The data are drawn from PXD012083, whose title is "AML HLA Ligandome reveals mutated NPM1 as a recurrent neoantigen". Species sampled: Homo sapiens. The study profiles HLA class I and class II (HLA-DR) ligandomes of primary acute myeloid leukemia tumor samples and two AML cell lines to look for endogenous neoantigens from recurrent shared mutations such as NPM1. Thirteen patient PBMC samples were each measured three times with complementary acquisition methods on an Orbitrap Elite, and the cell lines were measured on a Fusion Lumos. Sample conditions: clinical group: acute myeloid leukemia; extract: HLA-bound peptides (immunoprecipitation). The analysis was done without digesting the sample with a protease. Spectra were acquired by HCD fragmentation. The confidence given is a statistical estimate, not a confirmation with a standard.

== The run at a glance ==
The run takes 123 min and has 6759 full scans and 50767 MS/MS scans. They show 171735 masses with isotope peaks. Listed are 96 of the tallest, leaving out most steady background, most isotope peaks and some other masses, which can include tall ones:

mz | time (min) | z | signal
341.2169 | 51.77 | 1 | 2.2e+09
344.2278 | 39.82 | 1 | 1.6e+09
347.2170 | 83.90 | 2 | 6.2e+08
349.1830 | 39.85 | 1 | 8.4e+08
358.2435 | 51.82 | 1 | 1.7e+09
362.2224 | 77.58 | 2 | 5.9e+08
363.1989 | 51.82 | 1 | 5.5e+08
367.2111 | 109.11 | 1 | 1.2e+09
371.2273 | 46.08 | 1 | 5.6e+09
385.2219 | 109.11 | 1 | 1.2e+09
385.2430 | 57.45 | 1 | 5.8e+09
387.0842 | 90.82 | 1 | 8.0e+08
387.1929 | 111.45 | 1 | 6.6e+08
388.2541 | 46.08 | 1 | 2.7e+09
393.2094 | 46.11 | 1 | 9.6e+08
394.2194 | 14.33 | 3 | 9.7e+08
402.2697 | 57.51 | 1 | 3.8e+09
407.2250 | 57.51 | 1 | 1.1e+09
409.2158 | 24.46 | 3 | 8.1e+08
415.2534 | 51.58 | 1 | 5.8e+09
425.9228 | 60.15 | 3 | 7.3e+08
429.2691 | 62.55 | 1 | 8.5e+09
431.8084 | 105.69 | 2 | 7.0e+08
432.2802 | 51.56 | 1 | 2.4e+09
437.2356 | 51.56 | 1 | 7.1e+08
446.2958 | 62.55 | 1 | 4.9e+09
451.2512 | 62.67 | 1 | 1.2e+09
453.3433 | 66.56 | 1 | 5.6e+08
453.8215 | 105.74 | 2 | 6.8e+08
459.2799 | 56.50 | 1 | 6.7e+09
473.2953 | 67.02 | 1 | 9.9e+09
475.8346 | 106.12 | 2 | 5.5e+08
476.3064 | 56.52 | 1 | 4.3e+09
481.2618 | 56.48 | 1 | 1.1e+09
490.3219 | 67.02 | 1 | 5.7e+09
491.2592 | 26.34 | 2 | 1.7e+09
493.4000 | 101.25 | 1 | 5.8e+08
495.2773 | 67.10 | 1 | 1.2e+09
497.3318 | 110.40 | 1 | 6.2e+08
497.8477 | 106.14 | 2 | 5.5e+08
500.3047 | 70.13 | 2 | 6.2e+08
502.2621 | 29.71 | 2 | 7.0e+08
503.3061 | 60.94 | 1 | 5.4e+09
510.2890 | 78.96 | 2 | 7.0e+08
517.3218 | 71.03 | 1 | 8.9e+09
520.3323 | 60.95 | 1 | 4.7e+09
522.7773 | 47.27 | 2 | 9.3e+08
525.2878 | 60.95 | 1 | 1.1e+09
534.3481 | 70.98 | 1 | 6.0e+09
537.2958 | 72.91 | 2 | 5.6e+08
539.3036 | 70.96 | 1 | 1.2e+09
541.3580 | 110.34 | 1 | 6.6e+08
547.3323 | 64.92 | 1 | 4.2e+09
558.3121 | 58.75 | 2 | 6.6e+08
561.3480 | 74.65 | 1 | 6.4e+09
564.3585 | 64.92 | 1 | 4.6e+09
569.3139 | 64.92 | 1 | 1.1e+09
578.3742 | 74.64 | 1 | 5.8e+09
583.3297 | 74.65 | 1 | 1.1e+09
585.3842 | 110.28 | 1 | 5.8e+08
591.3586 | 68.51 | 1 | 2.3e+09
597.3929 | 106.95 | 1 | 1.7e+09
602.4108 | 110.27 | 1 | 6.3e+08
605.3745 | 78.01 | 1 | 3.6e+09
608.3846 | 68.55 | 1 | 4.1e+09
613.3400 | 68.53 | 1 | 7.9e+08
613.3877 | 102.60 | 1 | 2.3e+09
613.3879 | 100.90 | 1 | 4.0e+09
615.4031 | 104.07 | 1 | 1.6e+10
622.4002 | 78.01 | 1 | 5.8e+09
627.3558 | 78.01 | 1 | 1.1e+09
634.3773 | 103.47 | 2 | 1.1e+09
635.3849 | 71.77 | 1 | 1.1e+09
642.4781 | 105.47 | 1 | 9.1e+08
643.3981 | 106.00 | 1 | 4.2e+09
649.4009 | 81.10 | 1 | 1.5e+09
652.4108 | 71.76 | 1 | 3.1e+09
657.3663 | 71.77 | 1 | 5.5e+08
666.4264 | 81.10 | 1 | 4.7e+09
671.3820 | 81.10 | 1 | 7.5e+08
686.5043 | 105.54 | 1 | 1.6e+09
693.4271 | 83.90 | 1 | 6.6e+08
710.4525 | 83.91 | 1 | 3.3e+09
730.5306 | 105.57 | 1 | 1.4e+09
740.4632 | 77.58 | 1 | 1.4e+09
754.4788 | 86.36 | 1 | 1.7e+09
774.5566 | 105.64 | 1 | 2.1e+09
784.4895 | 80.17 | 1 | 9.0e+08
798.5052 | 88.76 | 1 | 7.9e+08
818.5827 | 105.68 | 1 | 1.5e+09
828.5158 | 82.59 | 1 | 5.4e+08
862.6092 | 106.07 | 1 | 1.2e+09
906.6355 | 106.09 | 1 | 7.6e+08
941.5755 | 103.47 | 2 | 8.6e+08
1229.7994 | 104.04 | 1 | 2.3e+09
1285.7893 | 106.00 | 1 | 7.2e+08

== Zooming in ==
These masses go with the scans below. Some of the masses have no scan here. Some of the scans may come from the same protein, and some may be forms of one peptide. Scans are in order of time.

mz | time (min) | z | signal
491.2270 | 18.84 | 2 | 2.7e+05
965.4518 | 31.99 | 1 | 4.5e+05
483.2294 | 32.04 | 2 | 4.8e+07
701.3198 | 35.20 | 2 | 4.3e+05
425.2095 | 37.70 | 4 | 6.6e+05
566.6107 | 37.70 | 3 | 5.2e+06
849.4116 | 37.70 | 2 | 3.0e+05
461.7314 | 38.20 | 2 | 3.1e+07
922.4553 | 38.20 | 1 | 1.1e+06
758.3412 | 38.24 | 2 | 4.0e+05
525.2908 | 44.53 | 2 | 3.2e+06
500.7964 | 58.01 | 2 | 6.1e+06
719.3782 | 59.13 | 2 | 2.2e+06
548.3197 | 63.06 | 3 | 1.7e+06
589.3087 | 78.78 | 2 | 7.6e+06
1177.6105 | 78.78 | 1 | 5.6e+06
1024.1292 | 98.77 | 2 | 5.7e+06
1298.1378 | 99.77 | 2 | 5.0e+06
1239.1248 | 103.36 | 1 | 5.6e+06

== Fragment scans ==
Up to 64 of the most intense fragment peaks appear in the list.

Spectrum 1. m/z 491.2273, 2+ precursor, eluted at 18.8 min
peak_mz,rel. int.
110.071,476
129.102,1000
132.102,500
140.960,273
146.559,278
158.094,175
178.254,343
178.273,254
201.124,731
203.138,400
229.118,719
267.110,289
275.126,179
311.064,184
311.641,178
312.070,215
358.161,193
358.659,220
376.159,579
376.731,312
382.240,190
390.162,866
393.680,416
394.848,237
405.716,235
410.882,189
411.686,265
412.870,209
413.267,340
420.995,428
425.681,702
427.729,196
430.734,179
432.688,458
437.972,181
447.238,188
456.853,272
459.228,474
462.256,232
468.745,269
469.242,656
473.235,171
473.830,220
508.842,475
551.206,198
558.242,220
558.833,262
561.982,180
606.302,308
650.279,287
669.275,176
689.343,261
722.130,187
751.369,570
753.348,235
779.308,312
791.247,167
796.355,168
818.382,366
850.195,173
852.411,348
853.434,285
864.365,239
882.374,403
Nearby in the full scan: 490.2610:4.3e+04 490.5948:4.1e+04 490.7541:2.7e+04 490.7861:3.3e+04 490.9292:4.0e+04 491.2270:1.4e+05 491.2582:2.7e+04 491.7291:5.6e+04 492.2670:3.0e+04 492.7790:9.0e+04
Peptide: VEM[Oxidation]HHEAL
Est. probability: 99%
Source protein: Elongation factor 1-alpha 1 (EEF1A1, P68104) (or a close relative)
Fragment assignments: 132.102 y1; 203.138 y2; 469.242 y4; 606.302 y5; 753.348 y6; 882.374 y7; 229.118 b2; 376.159 b3; 650.279 b5; 779.308 b6; 390.162 b6 2+; 425.681 b7 2+; 689.343 y6-CH4SO; 818.382 y7-CH4SO; 864.365 y7-H2O; 432.688 y7-H2O 2+; 201.124 a2; 459.228 precursor-CH4SO 2+; 551.206 internal EM[Oxidation]HH; 110.071 H immonium

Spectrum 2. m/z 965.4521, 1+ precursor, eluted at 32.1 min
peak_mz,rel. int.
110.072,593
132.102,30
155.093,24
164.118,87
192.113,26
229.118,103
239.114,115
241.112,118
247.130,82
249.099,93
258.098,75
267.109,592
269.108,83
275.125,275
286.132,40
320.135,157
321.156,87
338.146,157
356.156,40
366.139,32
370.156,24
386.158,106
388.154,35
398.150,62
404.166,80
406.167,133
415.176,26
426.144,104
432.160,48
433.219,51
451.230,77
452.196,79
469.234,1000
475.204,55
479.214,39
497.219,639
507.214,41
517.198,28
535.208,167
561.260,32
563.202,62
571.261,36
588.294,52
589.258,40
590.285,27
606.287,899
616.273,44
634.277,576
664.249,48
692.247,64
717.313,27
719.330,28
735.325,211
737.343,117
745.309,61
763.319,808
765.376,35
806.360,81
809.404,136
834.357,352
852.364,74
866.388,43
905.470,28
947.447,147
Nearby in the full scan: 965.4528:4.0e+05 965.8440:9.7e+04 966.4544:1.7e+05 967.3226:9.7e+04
Against scan 1, the neutral mass is about 16.00 Da lighter. Shared peaks include that scan's b2 and y1. Shifted by that mass: that scan's b5 to 634.277, b6 to 763.319, y6 to 737.343, y7 to 866.388.
Peptide: VEMHHEAL
Est. probability: 99%
Source protein: Elongation factor 1-alpha 1 (EEF1A1, P68104) (or a close relative)
Fragment assignments: 132.102 y1; 737.343 y6; 866.388 y7; 229.118 b2; 497.219 b4; 634.277 b5; 763.319 b6; 834.357 b7; 451.230 y4-H2O; 588.294 y5-H2O; 719.330 y6-H2O; 745.309 b6-H2O; 735.325 a6; 806.360 a7; 947.447 precursor-H2O; 239.114 internal HE-CO; 241.112 internal MH-CO; 247.130 internal HH-CO; 249.099 internal HE-H2O; 267.109 internal HE; 269.108 internal MH; 275.125 internal HH; 320.135 internal HEA-H2O; 338.146 internal HEA; 386.158 internal HHE-H2O; 398.150 internal EMH; 404.166 internal HHE; 406.167 internal MHH; 475.204 internal HHEA; 535.208 internal EMHH; 110.072 H immonium

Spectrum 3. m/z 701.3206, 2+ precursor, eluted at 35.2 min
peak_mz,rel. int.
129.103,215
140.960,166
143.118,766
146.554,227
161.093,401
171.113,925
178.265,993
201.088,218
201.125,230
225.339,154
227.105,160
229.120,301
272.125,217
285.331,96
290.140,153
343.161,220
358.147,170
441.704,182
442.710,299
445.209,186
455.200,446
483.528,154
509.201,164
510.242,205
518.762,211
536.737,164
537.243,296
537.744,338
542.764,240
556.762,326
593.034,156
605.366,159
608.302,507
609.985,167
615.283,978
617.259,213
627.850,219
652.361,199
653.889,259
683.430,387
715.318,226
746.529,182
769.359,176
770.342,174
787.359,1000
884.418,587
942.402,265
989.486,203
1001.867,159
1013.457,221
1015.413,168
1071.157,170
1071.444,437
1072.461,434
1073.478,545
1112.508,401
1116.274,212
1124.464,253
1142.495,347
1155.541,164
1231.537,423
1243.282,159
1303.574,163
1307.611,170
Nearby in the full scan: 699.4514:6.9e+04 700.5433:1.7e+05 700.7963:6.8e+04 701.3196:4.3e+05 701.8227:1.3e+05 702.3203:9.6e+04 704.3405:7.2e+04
Peptide: VAGDSKNDPPMEAA
Est. probability: 90%
Source protein: Elongation factor 1-alpha 1 (EEF1A1, P68104) (or a close relative)
Fragment assignments: 161.093 y2; 290.140 y3; 615.283 y6; 1231.537 y12; 171.113 b2; 343.161 b4; 787.359 b8; 884.418 b9; 442.710 b9 2+; 1112.508 b11; 556.762 b11 2+; 272.125 y3-H2O; 769.359 b8-H2O; 770.342 b8-NH3; 143.118 a2; 358.147 internal PME; 445.209 internal DSKN; 455.200 internal PPME

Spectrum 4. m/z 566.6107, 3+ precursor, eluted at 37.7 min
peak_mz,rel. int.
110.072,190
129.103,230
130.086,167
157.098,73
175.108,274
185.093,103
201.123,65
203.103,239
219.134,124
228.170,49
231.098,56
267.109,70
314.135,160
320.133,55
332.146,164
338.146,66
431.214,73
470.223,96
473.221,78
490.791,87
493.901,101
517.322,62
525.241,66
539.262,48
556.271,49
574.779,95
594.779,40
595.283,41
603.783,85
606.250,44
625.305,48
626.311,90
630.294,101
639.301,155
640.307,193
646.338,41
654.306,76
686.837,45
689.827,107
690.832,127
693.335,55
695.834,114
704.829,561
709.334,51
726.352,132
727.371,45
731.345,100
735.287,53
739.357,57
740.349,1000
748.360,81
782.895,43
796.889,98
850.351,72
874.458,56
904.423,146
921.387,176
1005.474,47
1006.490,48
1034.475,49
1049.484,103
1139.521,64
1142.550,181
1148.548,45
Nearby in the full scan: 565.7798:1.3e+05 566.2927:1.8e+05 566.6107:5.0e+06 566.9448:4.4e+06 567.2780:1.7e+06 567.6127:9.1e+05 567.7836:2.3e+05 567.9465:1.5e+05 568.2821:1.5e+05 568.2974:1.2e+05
Peptide: TTEVKSVEMHHEALS
Est. probability: 99%
Source protein: Elongation factor 1-alpha 1 (EEF1A1, P68104) (or a close relative)
Fragment assignments: 219.134 y2; 556.271 y5; 693.335 y6; 1139.521 y10; 748.360 y13 2+; 203.103 b2; 332.146 b3; 431.214 b4; 646.338 b6; 874.458 b8; 1142.550 b10; 640.307 b11 2+; 704.829 b12 2+; 740.349 b13 2+; 796.889 b14 2+; 201.123 y2-H2O; 1034.475 y9-H2O; 625.305 y11-H2O 2+; 739.357 y13-H2O 2+; 185.093 b2-H2O; 314.135 b3-H2O; 731.345 b13-H2O 2+; 175.108 a2; 228.170 internal VK; 231.098 internal TE; 267.109 internal HE; 320.133 internal HEA-H2O; 338.146 internal HEA; 110.072 H immonium

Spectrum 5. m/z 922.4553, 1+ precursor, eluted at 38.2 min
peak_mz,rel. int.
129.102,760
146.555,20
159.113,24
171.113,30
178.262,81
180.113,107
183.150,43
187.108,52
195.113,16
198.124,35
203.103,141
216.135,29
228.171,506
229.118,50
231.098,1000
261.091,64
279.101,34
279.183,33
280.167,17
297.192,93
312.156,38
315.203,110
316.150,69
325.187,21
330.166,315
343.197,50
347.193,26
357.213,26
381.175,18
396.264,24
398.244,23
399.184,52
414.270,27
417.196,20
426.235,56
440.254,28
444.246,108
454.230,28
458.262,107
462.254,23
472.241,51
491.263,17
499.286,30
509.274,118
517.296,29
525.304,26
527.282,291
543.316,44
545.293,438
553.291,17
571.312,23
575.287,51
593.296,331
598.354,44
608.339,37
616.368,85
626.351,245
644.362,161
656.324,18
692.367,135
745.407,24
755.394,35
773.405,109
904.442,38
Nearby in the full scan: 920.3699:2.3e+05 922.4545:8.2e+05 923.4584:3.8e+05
Peptide: TEVKSVEM
Est. probability: 99%
Source protein: Elongation factor 1-alpha 1 (EEF1A1, P68104) (or a close relative)
Fragment assignments: 279.101 y2; 593.296 y5; 692.367 y6; 231.098 b2; 330.166 b3; 458.262 b4; 545.293 b5; 644.362 b6; 773.405 b7; 261.091 y2-H2O; 575.287 y5-H2O; 440.254 b4-H2O; 527.282 b5-H2O; 626.351 b6-H2O; 755.394 b7-H2O; 203.103 a2; 517.296 a5; 616.368 a6; 745.407 a7; 904.442 precursor-H2O; 159.113 internal SV-CO; 187.108 internal SV; 198.124 internal KS-H2O; 216.135 internal KS; 228.171 internal VK; 229.118 internal EV; 297.192 internal VKS-H2O; 315.203 internal VKS; 316.150 internal SVE; 357.213 internal EVK; 414.270 internal VKSV; 444.246 internal EVKS

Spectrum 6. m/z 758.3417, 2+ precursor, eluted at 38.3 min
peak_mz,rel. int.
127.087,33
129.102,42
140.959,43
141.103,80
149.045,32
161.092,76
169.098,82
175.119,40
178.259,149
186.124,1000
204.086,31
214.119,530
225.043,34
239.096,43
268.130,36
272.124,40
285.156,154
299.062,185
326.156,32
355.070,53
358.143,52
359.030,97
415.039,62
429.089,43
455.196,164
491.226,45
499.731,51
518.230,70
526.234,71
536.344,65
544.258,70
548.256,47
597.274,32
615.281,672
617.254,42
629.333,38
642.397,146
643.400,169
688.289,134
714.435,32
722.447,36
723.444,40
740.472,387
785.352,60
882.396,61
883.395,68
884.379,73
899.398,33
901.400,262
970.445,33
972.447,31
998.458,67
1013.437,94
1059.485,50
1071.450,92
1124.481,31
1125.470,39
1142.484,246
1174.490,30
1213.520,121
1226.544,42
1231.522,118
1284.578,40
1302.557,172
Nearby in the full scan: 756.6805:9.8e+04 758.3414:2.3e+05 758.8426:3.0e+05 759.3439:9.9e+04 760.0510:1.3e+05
Relative to scan 3, this peptide measures about 114.04 Da heavier. Shared peaks include that scan's y2, y6 and y12. Moved by the same mass, divided by the ion's charge: scan 3's b2 to 285.156 (b3 here), b8 to 901.400 (b9 here), b9 to 998.458 (b10 here), b9 2+ to 499.731 (b10 2+ here), b11 to 1226.544 (b12 here).
Peptide: NVAGDSKNDPPMEAA
Est. probability: 99%
Source protein: Elongation factor 1-alpha 1 (EEF1A1, P68104) (or a close relative)
Fragment assignments: 161.092 y2; 518.230 y5; 615.281 y6; 972.447 y9; 1059.485 y10; 1174.490 y11; 1231.522 y12; 1302.557 y13; 214.119 b2; 285.156 b3; 901.400 b9; 998.458 b10; 499.731 b10 2+; 548.256 b11 2+; 1226.544 b12; 272.124 y3-H2O; 597.274 y6-H2O; 1213.520 y12-H2O; 268.130 b3-NH3; 526.234 b6-H2O; 883.395 b9-H2O; 884.379 b9-NH3; 186.124 a2; 326.156 internal PPM; 358.143 internal PME; 455.196 internal PPME

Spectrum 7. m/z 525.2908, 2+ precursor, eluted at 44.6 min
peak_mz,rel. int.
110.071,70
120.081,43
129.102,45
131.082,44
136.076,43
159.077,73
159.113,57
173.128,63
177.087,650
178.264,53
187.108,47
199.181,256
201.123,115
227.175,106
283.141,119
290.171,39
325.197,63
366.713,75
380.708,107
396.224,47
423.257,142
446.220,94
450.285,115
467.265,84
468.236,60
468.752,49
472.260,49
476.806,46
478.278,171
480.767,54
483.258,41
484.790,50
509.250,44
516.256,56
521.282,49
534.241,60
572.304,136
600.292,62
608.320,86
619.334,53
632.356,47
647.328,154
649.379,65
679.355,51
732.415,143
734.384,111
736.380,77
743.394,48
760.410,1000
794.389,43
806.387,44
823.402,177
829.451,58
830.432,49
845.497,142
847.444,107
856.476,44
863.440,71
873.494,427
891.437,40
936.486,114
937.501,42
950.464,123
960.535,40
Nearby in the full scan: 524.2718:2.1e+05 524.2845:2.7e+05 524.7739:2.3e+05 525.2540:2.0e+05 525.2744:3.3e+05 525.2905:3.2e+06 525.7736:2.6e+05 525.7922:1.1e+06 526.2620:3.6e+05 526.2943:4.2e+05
Peptide: ILNHPGQISA
Est. probability: 99%
Source protein: Elongation factor 1-alpha 1 (EEF1A1, P68104) (or a close relative)
Fragment assignments: 177.087 y2; 290.171 y3; 572.304 y6; 823.402 y8; 936.486 y9; 468.752 y9 2+; 227.175 b2; 478.278 b4; 632.356 b6; 760.410 b7; 380.708 b7 2+; 873.494 b8; 960.535 b9; 480.767 b9 2+; 159.077 y2-H2O; 806.387 y8-NH3; 856.476 b8-NH3; 199.181 a2; 450.285 a4; 732.415 a7; 845.497 a8; 173.128 internal IS-CO; 201.123 internal IS; 283.141 internal PGQ; 396.224 internal PGQI; 483.258 internal PGQIS; 110.071 H immonium

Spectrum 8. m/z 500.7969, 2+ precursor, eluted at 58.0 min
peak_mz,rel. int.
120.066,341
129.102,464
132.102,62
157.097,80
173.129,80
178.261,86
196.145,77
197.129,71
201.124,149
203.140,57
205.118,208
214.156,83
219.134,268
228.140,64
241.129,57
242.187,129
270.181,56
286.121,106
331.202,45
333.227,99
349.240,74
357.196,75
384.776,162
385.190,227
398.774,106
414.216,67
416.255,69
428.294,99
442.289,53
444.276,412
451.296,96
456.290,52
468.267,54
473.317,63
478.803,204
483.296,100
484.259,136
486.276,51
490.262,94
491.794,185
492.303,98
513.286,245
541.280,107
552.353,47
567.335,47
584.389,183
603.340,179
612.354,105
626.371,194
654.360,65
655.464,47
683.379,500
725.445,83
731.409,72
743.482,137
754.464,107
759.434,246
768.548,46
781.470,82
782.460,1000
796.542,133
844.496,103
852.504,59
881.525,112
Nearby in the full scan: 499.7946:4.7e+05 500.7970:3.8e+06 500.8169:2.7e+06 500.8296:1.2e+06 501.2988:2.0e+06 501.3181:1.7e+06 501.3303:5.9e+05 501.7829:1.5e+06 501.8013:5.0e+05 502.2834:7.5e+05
Peptide: GVLKPGMVVT
Est. probability: 99%
Source protein: Elongation factor 1-alpha 1 (EEF1A1, P68104) (or a close relative)
Fragment assignments: 120.066 y1; 219.134 y2; 731.409 y7; 844.496 y8; 157.097 b2; 270.181 b3; 552.353 b6; 782.460 b8; 881.525 b9; 201.124 y2-H2O; 129.102 a2; 242.187 a3; 754.464 a8; 491.794 precursor-H2O 2+; 286.121 internal PGM; 385.190 internal PGMV; 414.216 internal KPGM; 484.259 internal PGMVV

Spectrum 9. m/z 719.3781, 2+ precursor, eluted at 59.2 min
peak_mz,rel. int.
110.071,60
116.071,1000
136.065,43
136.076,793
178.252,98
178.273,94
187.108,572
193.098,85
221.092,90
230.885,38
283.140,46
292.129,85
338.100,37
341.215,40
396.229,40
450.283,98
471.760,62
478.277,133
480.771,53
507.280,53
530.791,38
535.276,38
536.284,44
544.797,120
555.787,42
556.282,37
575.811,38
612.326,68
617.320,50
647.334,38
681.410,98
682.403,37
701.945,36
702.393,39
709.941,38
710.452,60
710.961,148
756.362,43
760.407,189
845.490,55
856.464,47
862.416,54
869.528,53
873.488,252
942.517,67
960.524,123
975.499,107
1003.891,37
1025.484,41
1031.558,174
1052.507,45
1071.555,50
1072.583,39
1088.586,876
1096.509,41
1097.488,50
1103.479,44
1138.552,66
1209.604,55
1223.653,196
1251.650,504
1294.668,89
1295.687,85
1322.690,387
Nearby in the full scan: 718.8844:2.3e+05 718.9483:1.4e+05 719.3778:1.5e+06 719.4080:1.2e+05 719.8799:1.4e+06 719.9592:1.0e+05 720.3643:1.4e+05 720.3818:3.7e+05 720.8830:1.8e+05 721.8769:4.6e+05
Relative to scan 7, this peptide measures about 388.17 Da heavier. The peaks in common include scan 7's b4, b7, b8, b9 and b9 2+.
Peptide: ILNHPGQISAGYAP
Est. probability: 99%
Source protein: Elongation factor 1-alpha 1 (EEF1A1, P68104) (or a close relative)
Fragment assignments: 116.071 y1; 187.108 y2; 341.215 b3; 478.277 b4; 760.407 b7; 873.488 b8; 960.524 b9; 480.771 b9 2+; 1031.558 b10; 1088.586 b11; 544.797 b11 2+; 1251.650 b12; 1322.690 b13; 856.464 b8-NH3; 942.517 b9-H2O; 471.760 b9-H2O 2+; 507.280 b10-H2O 2+; 1071.555 b11-NH3; 536.284 b11-NH3 2+; 617.320 b12-H2O 2+; 450.283 a4; 1223.653 a12; 193.098 internal GY-CO; 221.092 internal GY; 283.140 internal PGQ; 292.129 internal AGY; 110.071 H immonium; 136.076 Y immonium

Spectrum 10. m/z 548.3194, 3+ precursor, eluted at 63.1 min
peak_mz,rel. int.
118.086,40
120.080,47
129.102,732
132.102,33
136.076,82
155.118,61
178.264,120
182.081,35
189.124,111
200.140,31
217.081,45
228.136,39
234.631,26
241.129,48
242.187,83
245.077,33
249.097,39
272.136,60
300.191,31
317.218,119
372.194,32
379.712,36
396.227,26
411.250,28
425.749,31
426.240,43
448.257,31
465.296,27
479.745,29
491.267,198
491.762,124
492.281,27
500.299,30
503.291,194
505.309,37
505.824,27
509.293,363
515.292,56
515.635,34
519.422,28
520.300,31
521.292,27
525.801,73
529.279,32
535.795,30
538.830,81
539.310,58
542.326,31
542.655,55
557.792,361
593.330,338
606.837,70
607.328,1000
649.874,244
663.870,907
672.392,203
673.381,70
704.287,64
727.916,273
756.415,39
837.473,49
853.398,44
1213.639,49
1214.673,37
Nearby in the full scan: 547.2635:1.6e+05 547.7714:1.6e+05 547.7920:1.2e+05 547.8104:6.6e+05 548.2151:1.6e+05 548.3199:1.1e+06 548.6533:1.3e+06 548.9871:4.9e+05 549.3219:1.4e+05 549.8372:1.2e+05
Peptide: RDMRQTVAVGVIKAV
Est. probability: 98%
Source protein: Elongation factor 1-alpha 1 (EEF1A1, P68104) (or a close relative)
Fragment assignments: 118.086 y1; 189.124 y2; 317.218 y3; 272.136 b2; 479.745 b8 2+; 529.279 b9 2+; 557.792 b10 2+; 1213.639 b11; 607.328 b11 2+; 663.870 b12 2+; 727.916 b13 2+; 300.191 y3-NH3; 200.140 internal KA; 228.136 internal AVG; 242.187 internal IK

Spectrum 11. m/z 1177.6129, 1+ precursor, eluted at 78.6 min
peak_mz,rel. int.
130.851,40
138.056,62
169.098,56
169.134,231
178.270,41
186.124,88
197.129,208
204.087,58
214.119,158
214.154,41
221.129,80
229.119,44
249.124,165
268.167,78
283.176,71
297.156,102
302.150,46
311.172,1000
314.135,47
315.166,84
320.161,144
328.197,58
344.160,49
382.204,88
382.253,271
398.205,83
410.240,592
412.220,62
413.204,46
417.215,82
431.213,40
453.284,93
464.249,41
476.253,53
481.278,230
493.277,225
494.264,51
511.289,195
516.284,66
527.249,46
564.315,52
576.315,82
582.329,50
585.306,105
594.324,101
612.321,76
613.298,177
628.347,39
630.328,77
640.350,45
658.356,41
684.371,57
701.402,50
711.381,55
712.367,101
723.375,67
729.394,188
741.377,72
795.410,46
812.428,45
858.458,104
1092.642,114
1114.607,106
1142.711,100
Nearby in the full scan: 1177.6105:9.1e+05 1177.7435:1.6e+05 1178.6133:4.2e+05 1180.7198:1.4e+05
Peptide: TFAPVNVTTEV
Est. probability: 99%
Source protein: Elongation factor 1-alpha 1 (EEF1A1, P68104) (or a close relative)
Fragment assignments: 858.458 y8; 249.124 b2; 320.161 b3; 417.215 b4; 516.284 b5; 630.328 b6; 729.394 b7; 229.119 y2-H2O; 431.213 y4-H2O; 612.321 b6-H2O; 613.298 b6-NH3; 711.381 b7-H2O; 712.367 b7-NH3; 812.428 b8-H2O; 221.129 a2; 701.402 a7

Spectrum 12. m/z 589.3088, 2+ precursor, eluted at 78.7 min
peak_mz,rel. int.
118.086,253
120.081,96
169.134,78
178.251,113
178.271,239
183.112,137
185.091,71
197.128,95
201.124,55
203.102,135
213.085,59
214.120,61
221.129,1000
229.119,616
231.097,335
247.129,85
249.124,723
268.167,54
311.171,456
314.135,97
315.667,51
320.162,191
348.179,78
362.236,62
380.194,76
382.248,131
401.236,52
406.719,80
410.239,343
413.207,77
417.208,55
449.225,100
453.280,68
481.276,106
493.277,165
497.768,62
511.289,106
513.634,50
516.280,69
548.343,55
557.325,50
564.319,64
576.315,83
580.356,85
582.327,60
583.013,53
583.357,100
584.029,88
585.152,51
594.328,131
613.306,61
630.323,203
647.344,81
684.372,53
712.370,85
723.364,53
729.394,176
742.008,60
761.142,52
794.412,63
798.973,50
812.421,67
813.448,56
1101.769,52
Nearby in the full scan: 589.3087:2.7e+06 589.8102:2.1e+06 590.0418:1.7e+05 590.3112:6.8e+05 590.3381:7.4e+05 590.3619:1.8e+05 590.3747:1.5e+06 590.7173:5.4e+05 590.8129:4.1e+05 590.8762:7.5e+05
Same neutral mass as scan 11, in a different charge state and at about the same time. Recurring here: scan 11's b2, b3, b4, b5, b6 and b7.
Peptide: TFAPVNVTTEV
Est. probability: 99%
Source protein: Elongation factor 1-alpha 1 (EEF1A1, P68104) (or a close relative)
Fragment assignments: 118.086 y1; 247.129 y2; 348.179 y3; 449.225 y4; 249.124 b2; 320.162 b3; 417.208 b4; 516.280 b5; 630.323 b6; 729.394 b7; 229.119 y2-H2O; 613.306 b6-NH3; 712.370 b7-NH3; 812.421 b8-H2O; 221.129 a2; 169.134 internal PV-CO; 183.112 internal VT-H2O; 185.091 internal TT-H2O; 197.128 internal PV; 201.124 internal VT; 203.102 internal TT; 213.085 internal TE-H2O; 214.120 internal VN; 231.097 internal TE; 268.167 internal APV; 311.171 internal PVN; 410.239 internal PVNV; 511.289 internal PVNVT; 120.081 F immonium

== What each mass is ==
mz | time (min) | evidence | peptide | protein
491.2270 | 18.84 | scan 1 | VEM[Oxidation]HHEAL | EEF1A1 (or a close relative)
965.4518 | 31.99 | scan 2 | VEMHHEAL | EEF1A1 (or a close relative)
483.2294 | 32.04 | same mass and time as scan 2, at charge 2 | VEMHHEAL | EEF1A1 (or a close relative)
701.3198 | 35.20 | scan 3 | VAGDSKNDPPMEAA | EEF1A1 (or a close relative)
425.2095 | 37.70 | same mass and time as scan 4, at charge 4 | TTEVKSVEMHHEALS | EEF1A1 (or a close relative)
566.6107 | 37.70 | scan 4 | TTEVKSVEMHHEALS | EEF1A1 (or a close relative)
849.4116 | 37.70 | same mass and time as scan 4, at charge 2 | TTEVKSVEMHHEALS | EEF1A1 (or a close relative)
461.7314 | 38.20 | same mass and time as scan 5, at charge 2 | TEVKSVEM | EEF1A1 (or a close relative)
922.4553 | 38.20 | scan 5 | TEVKSVEM | EEF1A1 (or a close relative)
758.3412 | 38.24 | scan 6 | NVAGDSKNDPPMEAA | EEF1A1 (or a close relative)
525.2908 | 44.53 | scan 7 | ILNHPGQISA | EEF1A1 (or a close relative)
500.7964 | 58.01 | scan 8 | GVLKPGMVVT | EEF1A1 (or a close relative)
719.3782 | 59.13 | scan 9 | ILNHPGQISAGYAP | EEF1A1 (or a close relative)
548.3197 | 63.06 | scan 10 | RDMRQTVAVGVIKAV | EEF1A1 (or a close relative)
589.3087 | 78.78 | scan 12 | TFAPVNVTTEV | EEF1A1 (or a close relative)
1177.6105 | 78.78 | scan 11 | TFAPVNVTTEV | EEF1A1 (or a close relative)
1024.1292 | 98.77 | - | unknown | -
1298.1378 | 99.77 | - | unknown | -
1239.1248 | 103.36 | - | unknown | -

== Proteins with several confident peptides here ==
- Scans 1, 2, 3, 4, 5, 6, 7, 8, 9, 10, 11 and 12: 10 peptides of Elongation factor 1-alpha 1 (EEF1A1, P68104). These scans cover residues 270-300, 324-338, 346-359 and 427-441 of its 462 residues. Each could also come from a close relative.